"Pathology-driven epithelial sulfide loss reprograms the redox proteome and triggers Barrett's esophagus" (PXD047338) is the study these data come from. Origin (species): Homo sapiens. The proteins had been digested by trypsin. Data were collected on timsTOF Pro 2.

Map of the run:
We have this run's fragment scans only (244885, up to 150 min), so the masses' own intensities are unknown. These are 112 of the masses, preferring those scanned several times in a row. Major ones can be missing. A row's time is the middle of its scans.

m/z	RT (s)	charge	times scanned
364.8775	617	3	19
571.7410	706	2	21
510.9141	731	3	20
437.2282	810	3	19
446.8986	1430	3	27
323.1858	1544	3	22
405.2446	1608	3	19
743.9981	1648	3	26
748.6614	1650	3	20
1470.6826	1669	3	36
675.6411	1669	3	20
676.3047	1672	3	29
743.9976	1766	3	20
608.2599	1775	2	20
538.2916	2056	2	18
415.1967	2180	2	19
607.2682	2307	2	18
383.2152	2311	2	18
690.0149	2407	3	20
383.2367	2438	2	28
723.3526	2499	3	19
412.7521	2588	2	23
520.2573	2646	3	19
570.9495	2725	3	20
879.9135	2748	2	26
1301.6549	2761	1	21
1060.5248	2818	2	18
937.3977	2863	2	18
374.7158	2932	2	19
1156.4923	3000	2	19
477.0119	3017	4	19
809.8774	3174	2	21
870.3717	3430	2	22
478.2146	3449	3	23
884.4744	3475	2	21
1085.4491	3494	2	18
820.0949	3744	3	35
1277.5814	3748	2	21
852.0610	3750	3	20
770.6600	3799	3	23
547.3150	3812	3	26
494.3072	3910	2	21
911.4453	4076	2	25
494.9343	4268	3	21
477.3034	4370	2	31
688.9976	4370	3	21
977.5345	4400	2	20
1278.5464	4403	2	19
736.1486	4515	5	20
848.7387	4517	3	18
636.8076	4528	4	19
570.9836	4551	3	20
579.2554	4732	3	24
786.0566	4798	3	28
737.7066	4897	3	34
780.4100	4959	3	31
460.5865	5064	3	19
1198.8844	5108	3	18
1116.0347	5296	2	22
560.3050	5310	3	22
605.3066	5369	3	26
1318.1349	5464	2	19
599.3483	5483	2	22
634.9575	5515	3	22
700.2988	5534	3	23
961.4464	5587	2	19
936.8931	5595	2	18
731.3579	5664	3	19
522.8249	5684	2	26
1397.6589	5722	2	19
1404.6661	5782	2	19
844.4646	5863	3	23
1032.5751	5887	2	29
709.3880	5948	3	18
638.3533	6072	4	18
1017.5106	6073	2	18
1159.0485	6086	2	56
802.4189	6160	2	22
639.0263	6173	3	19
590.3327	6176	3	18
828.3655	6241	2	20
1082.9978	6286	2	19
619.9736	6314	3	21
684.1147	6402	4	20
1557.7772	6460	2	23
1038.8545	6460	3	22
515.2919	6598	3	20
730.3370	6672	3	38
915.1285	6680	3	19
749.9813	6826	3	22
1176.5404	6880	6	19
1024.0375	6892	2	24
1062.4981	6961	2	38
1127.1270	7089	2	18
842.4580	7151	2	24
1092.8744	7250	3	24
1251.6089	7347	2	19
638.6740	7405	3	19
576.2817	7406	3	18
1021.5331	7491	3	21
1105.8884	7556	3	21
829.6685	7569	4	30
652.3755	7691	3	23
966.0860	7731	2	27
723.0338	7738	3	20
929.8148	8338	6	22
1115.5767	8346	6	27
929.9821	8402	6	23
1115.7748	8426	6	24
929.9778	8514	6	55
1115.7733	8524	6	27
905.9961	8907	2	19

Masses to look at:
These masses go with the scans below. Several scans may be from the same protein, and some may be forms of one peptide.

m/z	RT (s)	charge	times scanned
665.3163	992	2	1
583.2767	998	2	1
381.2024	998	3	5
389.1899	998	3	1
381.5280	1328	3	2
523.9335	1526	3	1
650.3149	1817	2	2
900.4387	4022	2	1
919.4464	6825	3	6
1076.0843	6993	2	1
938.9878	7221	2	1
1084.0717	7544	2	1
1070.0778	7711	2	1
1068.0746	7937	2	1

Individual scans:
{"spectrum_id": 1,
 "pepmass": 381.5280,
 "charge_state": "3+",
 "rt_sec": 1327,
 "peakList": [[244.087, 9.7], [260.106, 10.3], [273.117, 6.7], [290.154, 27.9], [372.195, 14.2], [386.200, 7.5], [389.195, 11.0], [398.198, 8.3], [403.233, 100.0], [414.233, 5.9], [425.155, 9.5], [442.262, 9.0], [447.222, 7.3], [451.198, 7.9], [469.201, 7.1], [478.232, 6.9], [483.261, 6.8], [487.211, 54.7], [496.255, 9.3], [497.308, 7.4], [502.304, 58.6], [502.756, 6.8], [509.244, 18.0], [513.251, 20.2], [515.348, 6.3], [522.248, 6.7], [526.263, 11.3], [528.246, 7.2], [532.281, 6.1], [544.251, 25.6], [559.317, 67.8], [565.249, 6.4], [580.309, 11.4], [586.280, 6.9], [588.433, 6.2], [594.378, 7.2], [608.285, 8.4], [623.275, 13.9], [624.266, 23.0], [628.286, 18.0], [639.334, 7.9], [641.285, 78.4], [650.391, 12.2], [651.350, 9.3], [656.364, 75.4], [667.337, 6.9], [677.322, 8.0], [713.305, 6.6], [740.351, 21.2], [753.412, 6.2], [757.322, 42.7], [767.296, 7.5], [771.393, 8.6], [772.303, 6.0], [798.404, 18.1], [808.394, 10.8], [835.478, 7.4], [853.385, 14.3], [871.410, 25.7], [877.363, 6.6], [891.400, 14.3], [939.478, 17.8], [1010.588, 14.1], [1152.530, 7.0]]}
Proposed peptide: N[Deamidated]QKDPGVLDR
P(correct): 85%
Could also be: NQ[Deamidated]KDPGVLDR [15%]
Localization is not certain.
Source protein: Protein S100-A11 (S100A11, P31949)
Ion assignments, taking the likeliest candidate: y3 = 403.233, y5 = 559.317, y6 = 656.364, y7 = 771.393, y7²⁺ = 386.200, b2 = 244.087, b4 = 487.211, b6 = 641.285, b7 = 740.351, y2-NH3 = 273.117, y6-NH3 = 639.334, b4-H2O = 469.201, b6-H2O = 623.275, b6-NH3 = 624.266, internal KDPG = 398.198

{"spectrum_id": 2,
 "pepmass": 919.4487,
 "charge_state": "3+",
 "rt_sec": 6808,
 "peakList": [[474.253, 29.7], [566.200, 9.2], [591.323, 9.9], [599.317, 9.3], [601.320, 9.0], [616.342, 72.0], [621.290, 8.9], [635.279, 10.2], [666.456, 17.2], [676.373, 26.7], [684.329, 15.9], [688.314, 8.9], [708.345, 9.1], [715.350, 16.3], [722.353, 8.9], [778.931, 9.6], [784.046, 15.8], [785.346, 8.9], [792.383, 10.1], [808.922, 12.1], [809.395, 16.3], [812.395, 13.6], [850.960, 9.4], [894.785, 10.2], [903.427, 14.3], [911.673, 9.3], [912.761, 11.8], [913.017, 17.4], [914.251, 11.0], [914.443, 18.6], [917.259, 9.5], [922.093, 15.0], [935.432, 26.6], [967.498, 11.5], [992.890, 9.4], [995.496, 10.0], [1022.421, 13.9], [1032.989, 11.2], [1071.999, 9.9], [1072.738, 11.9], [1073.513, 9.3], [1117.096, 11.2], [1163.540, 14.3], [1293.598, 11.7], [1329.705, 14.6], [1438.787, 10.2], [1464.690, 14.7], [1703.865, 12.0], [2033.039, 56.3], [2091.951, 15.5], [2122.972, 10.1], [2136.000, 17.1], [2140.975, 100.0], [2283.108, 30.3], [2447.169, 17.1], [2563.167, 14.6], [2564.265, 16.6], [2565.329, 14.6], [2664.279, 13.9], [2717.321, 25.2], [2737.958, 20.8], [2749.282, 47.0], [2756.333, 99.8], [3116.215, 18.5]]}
Proposed peptide: M[Oxidation]KNLIPFDQM[Oxidation]TIEDLNEAFPETK
P(correct): 90%
Could also be: none
Source protein: ATP synthase peripheral stalk subunit d, mitochondrial (ATP5PD, O75947)
Ion assignments: y4 = 474.253, y8 = 935.432, y10 = 1163.540, y18 = 2140.975, b5 = 616.342, b17²⁺ = 1032.989, b18 = 2136.000, b19 = 2283.108, y18-H2O = 2122.972, b5-NH3 = 599.317

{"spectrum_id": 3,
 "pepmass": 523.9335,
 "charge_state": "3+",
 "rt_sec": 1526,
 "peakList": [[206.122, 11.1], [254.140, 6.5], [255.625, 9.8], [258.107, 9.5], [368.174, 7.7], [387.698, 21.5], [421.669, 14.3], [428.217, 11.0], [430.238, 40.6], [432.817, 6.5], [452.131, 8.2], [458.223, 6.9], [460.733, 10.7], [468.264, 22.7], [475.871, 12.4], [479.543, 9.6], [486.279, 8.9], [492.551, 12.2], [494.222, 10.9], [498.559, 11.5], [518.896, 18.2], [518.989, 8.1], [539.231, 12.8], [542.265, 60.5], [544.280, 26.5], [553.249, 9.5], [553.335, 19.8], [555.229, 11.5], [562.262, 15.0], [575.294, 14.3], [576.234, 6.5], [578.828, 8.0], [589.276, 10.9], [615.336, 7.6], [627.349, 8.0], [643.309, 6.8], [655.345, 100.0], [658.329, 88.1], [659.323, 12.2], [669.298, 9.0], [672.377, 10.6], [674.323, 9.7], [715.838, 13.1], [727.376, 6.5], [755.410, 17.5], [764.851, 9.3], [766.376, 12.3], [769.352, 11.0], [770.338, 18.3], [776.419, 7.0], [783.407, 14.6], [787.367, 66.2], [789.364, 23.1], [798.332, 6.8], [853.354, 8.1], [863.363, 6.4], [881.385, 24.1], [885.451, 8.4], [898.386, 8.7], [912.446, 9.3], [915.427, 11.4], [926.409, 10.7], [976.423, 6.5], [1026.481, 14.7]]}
Proposed peptide: NRGVDLQENNPASR
P(correct): 90%
Could also be: none
Source protein: Ras-related protein Rab-5C (RAB5C, P51148)
Ion assignments: y4 = 430.238, y5 = 544.280, y6 = 658.329, y7 = 787.367, y8 = 915.427, y8²⁺ = 458.223, b5 = 542.265, b6 = 655.345, b7 = 783.407, b8 = 912.446, b9 = 1026.481, y7-H2O = 769.352, y7-NH3 = 770.338, y8-NH3 = 898.386, b7-NH3 = 766.376, b10-NH3²⁺ = 562.262, a6 = 627.349, a7 = 755.410, internal QE = 258.107

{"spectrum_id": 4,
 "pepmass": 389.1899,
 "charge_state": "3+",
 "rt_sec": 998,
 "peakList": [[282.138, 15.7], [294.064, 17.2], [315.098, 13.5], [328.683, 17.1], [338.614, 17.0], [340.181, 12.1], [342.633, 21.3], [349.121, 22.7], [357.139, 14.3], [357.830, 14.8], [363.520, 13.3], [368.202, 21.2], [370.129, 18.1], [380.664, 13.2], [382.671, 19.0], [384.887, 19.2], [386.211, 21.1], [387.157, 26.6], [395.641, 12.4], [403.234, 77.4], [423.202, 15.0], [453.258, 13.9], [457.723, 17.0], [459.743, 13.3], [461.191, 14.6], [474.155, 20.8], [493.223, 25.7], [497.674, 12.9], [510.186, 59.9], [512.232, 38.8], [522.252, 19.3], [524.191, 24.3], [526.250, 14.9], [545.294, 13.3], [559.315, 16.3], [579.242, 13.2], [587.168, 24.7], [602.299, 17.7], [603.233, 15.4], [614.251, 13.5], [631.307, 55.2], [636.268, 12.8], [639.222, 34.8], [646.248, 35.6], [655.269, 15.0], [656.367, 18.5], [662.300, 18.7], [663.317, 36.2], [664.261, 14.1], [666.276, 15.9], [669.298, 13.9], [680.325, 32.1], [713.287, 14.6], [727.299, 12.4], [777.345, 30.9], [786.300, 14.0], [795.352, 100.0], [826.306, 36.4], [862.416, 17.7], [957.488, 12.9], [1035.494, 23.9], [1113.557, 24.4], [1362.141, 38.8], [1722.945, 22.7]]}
Against scan 1, this peptide measures about 22.99 Da heavier. The peaks in common include scan 1's y5 and y6. Moved by the same mass: scan 1's b4 to 510.186, b6 to 664.261.
Proposed peptide: NQKDPGVLDR with an aluminium ion in place of three protons (+23.958 Da); the site is not settled
P(correct): 90%
Could also be: none
Source protein: Protein S100-A11 (S100A11, P31949)
Ion assignments: y5 = 559.315, y6 = 656.367, y6²⁺ = 328.683, y7 = 795.352, y9²⁺ = 526.250, b4 = 510.186, b6 = 664.261, y7-H2O = 777.345, b6-H2O = 646.248, a6 = 636.268, internal D[Cation:Al]PG = 294.064

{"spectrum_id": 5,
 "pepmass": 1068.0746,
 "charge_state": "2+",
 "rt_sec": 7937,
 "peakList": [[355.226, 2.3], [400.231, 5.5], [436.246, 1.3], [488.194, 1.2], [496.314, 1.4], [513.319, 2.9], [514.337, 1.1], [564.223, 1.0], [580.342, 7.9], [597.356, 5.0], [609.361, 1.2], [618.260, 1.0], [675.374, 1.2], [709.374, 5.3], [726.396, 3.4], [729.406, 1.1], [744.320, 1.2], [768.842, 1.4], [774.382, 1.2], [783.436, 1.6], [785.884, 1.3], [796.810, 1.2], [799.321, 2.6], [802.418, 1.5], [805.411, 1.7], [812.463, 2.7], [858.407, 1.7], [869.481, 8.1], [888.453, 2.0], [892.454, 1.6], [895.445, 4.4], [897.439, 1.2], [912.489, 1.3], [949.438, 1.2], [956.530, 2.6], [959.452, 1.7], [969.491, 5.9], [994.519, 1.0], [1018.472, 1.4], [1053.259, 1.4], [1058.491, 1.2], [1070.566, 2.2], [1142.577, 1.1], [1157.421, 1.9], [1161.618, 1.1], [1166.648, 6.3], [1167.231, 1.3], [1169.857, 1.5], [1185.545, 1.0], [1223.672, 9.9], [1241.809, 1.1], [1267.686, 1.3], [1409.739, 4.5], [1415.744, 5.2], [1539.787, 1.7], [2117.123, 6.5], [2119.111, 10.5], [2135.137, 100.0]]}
Proposed peptide: QLLLEEWGPLSGGLELPQR
P(correct): 99%
Could also be: none
Source protein: F-box only protein 50 (NCCRP1, Q6ZVX7)
Ion assignments: y3 = 400.231, y4 = 513.319, y7 = 812.463, y8 = 869.481, y9 = 956.530, y11 = 1166.648, y12 = 1223.672, y13 = 1409.739, b5 = 597.356, b6 = 726.396, b7 = 912.489, b8 = 969.491, b5-NH3 = 580.342, b6-NH3 = 709.374, b7-NH3 = 895.445, b10-H2O = 1161.618, p = 2135.137

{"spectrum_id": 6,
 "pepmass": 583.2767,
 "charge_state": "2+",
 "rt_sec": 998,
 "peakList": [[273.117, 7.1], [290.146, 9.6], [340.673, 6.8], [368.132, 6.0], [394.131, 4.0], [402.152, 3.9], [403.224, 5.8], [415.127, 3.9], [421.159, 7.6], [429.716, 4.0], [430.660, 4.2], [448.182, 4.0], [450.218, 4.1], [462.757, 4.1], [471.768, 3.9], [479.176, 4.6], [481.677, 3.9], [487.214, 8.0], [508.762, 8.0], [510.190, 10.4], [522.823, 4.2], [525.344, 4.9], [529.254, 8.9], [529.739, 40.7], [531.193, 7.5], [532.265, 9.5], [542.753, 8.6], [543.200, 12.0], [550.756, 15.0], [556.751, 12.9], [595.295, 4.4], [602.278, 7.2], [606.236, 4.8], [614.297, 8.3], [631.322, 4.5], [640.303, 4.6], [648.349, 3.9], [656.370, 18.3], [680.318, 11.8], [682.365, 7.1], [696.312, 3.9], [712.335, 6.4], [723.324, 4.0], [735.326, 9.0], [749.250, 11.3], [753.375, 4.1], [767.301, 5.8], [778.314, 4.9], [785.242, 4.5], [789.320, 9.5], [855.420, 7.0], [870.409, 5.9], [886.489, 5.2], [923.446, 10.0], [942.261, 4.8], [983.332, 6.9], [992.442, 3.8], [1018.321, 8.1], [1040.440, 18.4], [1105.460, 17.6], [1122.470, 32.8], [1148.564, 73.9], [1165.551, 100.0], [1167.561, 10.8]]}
Proposed peptide: NQKDPGVLDR with an aluminium ion in place of three protons (+23.958 Da) (unlocalised)
P(correct): 30%
Could also be: none
Source protein: Protein S100-A11 (S100A11, P31949), if the peptide is right
Ion assignments: y2 = 290.146, y3 = 403.224, y6 = 656.370, y8 = 923.446, b4 = 510.190, y2-NH3 = 273.117, b9-H2O²⁺ = 487.214, p = 1165.551

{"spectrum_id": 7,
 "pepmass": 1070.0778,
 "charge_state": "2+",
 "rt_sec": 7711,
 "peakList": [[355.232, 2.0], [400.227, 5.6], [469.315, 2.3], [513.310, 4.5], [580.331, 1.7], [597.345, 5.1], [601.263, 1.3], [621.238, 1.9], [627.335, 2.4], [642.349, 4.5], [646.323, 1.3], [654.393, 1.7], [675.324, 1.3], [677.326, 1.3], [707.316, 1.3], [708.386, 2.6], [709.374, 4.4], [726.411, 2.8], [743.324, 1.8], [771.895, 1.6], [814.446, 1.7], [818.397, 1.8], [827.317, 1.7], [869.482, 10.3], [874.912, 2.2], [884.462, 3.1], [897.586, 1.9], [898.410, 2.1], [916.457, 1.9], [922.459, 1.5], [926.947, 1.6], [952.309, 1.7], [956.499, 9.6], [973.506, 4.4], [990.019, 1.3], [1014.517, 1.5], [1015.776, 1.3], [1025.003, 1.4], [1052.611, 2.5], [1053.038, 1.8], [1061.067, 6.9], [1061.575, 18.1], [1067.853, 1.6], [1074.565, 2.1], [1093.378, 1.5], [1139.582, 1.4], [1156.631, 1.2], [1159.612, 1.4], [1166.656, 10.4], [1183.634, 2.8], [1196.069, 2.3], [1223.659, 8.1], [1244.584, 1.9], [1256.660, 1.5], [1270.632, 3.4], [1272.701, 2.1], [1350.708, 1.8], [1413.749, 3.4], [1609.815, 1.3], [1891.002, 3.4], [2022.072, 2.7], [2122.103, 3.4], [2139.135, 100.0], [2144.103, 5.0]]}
Against scan 5, the neutral mass is about 4.01 Da heavier. Recurring here: scan 5's b6, y3, y4, y8, y11 and y12. Moved by the same mass: that scan's b8 to 973.506, y13 to 1413.749.
Proposed peptide: QLLLEEW[Trp->Kynurenin]GPLSGGLELPQR
P(correct): 90%
Could also be: none
Source protein: F-box only protein 50 (NCCRP1, Q6ZVX7)
Ion assignments: y3 = 400.227, y4 = 513.310, y5 = 642.349, y8 = 869.482, y9 = 956.499, y11 = 1166.656, y12 = 1223.659, y13 = 1413.749, y14²⁺ = 771.895, b3 = 355.232, b6 = 726.411, b7 = 916.457, b8 = 973.506, b10 = 1183.634, y16-NH3²⁺ = 884.462, b5-NH3 = 580.331, b6-H2O = 708.386, b6-NH3 = 709.374, b15-NH3 = 1609.815, p-H2O²⁺ = 1061.067, p-NH3²⁺ = 1061.575, p = 2139.135

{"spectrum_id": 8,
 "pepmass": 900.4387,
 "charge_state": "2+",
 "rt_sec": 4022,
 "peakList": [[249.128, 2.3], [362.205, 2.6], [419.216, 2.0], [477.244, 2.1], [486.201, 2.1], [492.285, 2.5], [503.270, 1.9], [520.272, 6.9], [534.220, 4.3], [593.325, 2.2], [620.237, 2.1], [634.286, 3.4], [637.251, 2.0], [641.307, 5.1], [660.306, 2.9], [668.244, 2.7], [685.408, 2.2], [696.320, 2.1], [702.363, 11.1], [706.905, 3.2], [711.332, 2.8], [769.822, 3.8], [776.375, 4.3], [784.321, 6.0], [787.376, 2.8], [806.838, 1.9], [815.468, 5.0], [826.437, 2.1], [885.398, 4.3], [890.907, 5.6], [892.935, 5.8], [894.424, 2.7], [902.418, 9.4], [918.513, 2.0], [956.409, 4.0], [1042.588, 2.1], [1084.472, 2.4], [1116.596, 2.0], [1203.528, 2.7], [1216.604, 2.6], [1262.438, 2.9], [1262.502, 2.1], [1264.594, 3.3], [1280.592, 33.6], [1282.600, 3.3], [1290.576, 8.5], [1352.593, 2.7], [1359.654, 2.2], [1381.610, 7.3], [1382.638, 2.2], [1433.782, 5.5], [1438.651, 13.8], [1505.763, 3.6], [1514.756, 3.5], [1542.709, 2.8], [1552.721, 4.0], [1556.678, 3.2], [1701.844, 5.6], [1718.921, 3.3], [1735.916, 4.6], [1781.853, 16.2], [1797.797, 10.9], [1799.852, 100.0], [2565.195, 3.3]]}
Proposed peptide: TFIGTPVQATNM[Oxidation]NDFK
P(correct): 75%
Could also be: none
Source protein: Thioredoxin-like protein 1 (TXNL1, O43396), if the peptide is right
Ion assignments: y6 = 784.321, y8 = 956.409, y9 = 1084.472, y11 = 1280.592, y12 = 1381.610, y13 = 1438.651, y14²⁺ = 776.375, b2 = 249.128, b3 = 362.205, b5 = 520.272, y9-NH3²⁺ = 534.220, y13-NH3²⁺ = 711.332, b8-H2O = 826.437, p = 1799.852

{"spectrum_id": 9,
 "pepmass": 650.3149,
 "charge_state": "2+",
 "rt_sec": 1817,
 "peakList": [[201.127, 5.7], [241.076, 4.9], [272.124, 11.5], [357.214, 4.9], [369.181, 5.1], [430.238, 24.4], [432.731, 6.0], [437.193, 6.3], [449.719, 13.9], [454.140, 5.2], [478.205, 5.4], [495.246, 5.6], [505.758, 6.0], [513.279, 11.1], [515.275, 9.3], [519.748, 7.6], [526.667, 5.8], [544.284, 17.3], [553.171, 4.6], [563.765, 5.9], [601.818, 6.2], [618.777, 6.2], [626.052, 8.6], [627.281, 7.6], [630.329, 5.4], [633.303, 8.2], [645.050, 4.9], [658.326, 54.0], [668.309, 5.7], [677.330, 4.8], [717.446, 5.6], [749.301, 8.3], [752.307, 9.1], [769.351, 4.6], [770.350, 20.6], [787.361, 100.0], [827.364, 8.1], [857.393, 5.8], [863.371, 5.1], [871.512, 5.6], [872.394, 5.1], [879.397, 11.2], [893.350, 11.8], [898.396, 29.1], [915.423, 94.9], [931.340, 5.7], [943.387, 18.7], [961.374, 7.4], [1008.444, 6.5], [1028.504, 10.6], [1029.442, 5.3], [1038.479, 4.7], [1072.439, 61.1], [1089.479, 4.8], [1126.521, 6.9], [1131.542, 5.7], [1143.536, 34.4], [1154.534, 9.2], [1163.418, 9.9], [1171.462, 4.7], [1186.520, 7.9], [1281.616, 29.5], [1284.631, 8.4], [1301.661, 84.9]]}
Compared with scan 3, this peptide measures about 270.16 Da lighter. Shared peaks include scan 3's y4, y5, y6, y7 and y8.
Proposed peptide: GVDLQENNPASR
P(correct): 99%
Could also be: none
Source protein: Ras-related protein Rab-5C (RAB5C, P51148)
Ion assignments: y4 = 430.238, y5 = 544.284, y6 = 658.326, y7 = 787.361, y8 = 915.423, y9 = 1028.504, y10 = 1143.536, b3 = 272.124, b10 = 1038.479, y7-H2O = 769.351, y7-NH3 = 770.350, y8-NH3 = 898.396, y9-H2O²⁺ = 505.758, y10-NH3 = 1126.521, y10-NH3²⁺ = 563.765, b5-H2O = 495.246

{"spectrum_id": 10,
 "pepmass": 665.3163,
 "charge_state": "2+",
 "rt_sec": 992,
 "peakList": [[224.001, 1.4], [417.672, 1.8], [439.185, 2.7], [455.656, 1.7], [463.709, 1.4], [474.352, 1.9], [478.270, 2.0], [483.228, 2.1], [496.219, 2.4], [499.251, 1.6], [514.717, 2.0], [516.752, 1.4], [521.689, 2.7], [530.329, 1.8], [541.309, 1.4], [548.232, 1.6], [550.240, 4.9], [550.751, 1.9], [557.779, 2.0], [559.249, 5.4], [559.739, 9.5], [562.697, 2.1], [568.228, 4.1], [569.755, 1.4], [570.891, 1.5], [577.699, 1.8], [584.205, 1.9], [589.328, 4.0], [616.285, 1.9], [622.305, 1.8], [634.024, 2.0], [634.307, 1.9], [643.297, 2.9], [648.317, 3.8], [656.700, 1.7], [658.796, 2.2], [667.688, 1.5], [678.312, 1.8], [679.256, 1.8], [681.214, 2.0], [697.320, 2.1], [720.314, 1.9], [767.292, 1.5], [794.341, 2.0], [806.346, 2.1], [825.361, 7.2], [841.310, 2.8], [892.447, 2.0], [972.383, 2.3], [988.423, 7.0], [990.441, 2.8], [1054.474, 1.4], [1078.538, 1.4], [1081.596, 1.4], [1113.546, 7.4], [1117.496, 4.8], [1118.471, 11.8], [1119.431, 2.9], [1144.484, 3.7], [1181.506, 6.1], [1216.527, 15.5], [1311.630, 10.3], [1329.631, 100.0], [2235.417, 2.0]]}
Proposed peptide: IVEYEKEM[Dioxidation]EK
P(correct): 90%
Could also be: none
Source protein: ATP synthase peripheral stalk subunit d, mitochondrial (ATP5PD, O75947)
Ion assignments: y3 = 439.185, y4 = 568.228, y6 = 825.361, y7 = 988.423, y9 = 1216.527, b5 = 634.307, b8 = 1054.474, y5-H2O = 678.312, y8-H2O²⁺ = 550.240

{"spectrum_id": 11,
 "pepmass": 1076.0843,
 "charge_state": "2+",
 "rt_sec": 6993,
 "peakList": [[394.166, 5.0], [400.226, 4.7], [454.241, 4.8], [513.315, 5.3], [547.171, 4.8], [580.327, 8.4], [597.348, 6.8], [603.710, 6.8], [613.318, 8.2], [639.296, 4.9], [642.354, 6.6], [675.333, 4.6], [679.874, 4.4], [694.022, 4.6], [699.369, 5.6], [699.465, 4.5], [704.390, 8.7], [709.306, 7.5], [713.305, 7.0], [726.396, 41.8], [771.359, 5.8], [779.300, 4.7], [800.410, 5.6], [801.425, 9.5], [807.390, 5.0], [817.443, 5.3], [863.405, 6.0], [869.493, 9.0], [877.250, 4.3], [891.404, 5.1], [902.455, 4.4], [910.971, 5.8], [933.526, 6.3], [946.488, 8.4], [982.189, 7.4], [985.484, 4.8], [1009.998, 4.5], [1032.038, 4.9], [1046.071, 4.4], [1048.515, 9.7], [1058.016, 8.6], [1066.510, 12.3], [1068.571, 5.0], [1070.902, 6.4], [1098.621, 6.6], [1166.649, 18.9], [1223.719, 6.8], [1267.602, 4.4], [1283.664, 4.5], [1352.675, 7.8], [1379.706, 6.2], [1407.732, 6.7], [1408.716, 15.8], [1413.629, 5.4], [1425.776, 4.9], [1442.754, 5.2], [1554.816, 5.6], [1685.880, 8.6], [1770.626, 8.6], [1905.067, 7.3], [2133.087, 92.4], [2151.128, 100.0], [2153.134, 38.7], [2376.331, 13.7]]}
Proposed peptide: QLLLEEW[Oxidation]GPLSGGLELPQR
P(correct): 40%
Could also be: none
Source protein: F-box only protein 50 (NCCRP1, Q6ZVX7), if the peptide is right
Ion assignments: y3 = 400.226, y4 = 513.315, y5 = 642.354, y8 = 869.493, y11 = 1166.649, y13 = 1425.776, y14 = 1554.816, b6 = 726.396, b8 = 985.484, y13-H2O = 1407.732, y13-NH3 = 1408.716, y17-H2O²⁺ = 946.488, b5-NH3 = 580.327, b13-NH3 = 1379.706, p = 2151.128

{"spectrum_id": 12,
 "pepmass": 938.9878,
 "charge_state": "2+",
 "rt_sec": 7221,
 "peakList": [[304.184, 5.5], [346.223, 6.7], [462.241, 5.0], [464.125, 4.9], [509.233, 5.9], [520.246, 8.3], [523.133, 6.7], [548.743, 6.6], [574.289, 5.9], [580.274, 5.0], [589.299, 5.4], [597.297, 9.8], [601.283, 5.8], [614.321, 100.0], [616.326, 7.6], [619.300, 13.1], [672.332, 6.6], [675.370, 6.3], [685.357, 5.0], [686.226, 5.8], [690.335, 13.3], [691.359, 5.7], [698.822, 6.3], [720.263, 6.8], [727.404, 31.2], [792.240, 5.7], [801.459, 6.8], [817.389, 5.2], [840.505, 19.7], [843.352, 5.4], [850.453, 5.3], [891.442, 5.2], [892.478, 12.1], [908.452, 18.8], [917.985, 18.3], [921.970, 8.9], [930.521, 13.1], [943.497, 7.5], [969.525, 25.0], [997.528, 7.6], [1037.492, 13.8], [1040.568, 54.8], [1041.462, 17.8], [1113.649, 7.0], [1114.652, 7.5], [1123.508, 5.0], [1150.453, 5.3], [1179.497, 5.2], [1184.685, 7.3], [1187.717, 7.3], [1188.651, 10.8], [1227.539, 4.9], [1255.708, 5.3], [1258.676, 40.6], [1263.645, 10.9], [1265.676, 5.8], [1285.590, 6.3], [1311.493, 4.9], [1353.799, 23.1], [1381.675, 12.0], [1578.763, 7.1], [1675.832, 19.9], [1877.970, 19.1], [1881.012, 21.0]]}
Proposed peptide: TIDW[Trp->Kynurenin]VAFAEIIPQNQK
P(correct): 85%
Could also be: none
Source protein: ATP synthase peripheral stalk subunit d, mitochondrial (ATP5PD, O75947)
Ion assignments: y5 = 614.321, y6 = 727.404, y7 = 840.505, y8 = 969.525, y9 = 1040.568, y11 = 1258.676, b4 = 520.246, b5 = 619.300, b6 = 690.335, b8 = 908.452, b9 = 1037.492, b11 = 1263.645, y5-NH3 = 597.297, b5-H2O = 601.283, b6-H2O = 672.332

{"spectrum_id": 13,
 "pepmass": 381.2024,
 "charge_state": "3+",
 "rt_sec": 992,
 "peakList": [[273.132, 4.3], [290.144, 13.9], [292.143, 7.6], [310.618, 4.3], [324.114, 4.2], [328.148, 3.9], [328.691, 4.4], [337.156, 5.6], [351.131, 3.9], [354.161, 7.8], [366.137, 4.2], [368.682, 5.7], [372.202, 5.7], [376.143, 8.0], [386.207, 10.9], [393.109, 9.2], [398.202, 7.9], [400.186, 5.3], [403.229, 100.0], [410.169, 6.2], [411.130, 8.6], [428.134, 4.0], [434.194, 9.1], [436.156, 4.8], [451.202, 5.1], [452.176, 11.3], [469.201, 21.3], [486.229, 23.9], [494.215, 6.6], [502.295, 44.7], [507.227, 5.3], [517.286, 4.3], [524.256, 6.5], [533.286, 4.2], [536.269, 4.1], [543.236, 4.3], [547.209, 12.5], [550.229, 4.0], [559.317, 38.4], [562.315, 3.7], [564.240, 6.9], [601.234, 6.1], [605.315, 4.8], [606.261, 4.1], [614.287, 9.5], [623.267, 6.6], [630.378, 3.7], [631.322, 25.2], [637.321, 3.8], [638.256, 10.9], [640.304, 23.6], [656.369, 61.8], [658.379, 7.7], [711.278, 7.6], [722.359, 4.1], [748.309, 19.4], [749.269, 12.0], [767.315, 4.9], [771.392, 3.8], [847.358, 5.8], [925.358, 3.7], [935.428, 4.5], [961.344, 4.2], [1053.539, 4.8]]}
Against scan 1, the neutral mass is about 0.98 Da lighter. Shared peaks include that scan's y3, y5, y6, y7 and y7²⁺. Moved by the same mass: scan 1's b4 to 486.229, b6 to 640.304.
Proposed peptide: NQKDPGVLDR
P(correct): 99%
Could also be: none
Source protein: Protein S100-A11 (S100A11, P31949)
Ion assignments: y2 = 290.144, y3 = 403.229, y4 = 502.295, y5 = 559.317, y6 = 656.369, y6²⁺ = 328.691, y7 = 771.392, y7²⁺ = 386.207, b4 = 486.229, b5²⁺ = 292.143, b6 = 640.304, b4-NH3 = 469.201, b6-NH3 = 623.267, internal KDPG = 398.202

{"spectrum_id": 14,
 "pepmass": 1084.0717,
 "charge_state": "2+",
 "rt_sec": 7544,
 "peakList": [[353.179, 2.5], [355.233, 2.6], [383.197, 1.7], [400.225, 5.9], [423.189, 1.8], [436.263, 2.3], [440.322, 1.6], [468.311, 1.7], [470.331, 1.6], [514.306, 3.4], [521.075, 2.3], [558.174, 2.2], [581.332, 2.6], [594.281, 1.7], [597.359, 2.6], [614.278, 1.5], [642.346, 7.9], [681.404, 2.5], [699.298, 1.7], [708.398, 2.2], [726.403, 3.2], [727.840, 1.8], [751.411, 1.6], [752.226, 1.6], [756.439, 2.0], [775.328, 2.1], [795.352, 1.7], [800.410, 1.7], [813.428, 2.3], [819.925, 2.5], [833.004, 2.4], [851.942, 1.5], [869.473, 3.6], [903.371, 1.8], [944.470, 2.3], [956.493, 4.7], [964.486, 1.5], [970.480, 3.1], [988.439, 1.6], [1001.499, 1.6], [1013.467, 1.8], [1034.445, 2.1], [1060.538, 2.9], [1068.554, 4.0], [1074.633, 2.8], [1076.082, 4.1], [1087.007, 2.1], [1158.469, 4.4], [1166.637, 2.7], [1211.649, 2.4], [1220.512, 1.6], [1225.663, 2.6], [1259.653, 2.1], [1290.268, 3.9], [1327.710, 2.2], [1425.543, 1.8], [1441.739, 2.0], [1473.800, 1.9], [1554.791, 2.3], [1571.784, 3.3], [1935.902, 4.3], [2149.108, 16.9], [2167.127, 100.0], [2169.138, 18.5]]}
Proposed peptide: QLLLEEW[Dioxidation]GPLSGGLELPQR
P(correct): 40%
Could also be: none
Source protein: F-box only protein 50 (NCCRP1, Q6ZVX7), if the peptide is right
Ion assignments: y3 = 400.225, y5 = 642.346, y8 = 869.473, y11 = 1166.637, y13 = 1441.739, b3 = 355.233, b4 = 468.311, b5 = 597.359, b6 = 726.403, b7 = 944.470, b8 = 1001.499, b10 = 1211.649, y3-NH3 = 383.197, b6-H2O = 708.398, a4 = 440.322, p = 2167.127

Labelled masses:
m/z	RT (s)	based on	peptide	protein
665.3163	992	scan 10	IVEYEKEM[Dioxidation]EK	ATP5PD
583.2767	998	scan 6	NQKDPGVLDR with an aluminium ion in place of three protons (+23.958 Da) (unlocalised) (only a guess)	S100A11, if the peptide is right
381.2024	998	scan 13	NQKDPGVLDR	S100A11
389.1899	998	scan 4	NQKDPGVLDR, carrying an aluminium ion in place of three protons (+23.958 Da) at an undetermined site	S100A11
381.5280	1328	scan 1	N[Deamidated]QKDPGVLDR (site uncertain)	S100A11
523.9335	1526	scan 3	NRGVDLQENNPASR	RAB5C
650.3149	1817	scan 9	GVDLQENNPASR	RAB5C
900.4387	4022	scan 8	TFIGTPVQATNM[Oxidation]NDFK (uncertain)	TXNL1, if the peptide is right
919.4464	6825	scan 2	M[Oxidation]KNLIPFDQM[Oxidation]TIEDLNEAFPETK	ATP5PD
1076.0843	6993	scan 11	QLLLEEW[Oxidation]GPLSGGLELPQR (only a guess)	NCCRP1, if the peptide is right
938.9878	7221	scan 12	TIDW[Trp->Kynurenin]VAFAEIIPQNQK	ATP5PD
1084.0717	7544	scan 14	QLLLEEW[Dioxidation]GPLSGGLELPQR (only a guess)	NCCRP1, if the peptide is right
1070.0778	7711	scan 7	QLLLEEW[Trp->Kynurenin]GPLSGGLELPQR	NCCRP1
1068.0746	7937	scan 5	QLLLEEWGPLSGGLELPQR	NCCRP1

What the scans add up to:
- Scans 2, 10 and 12: 3 peptides of ATP synthase peripheral stalk subunit d, mitochondrial (ATP5PD, O75947). These scans cover residues 10-25 and 112-144 of its 161 residues.
- Scans 3 and 9: 2 peptides of Ras-related protein Rab-5C (RAB5C, P51148). These scans cover residues 197-210 of its 216 residues.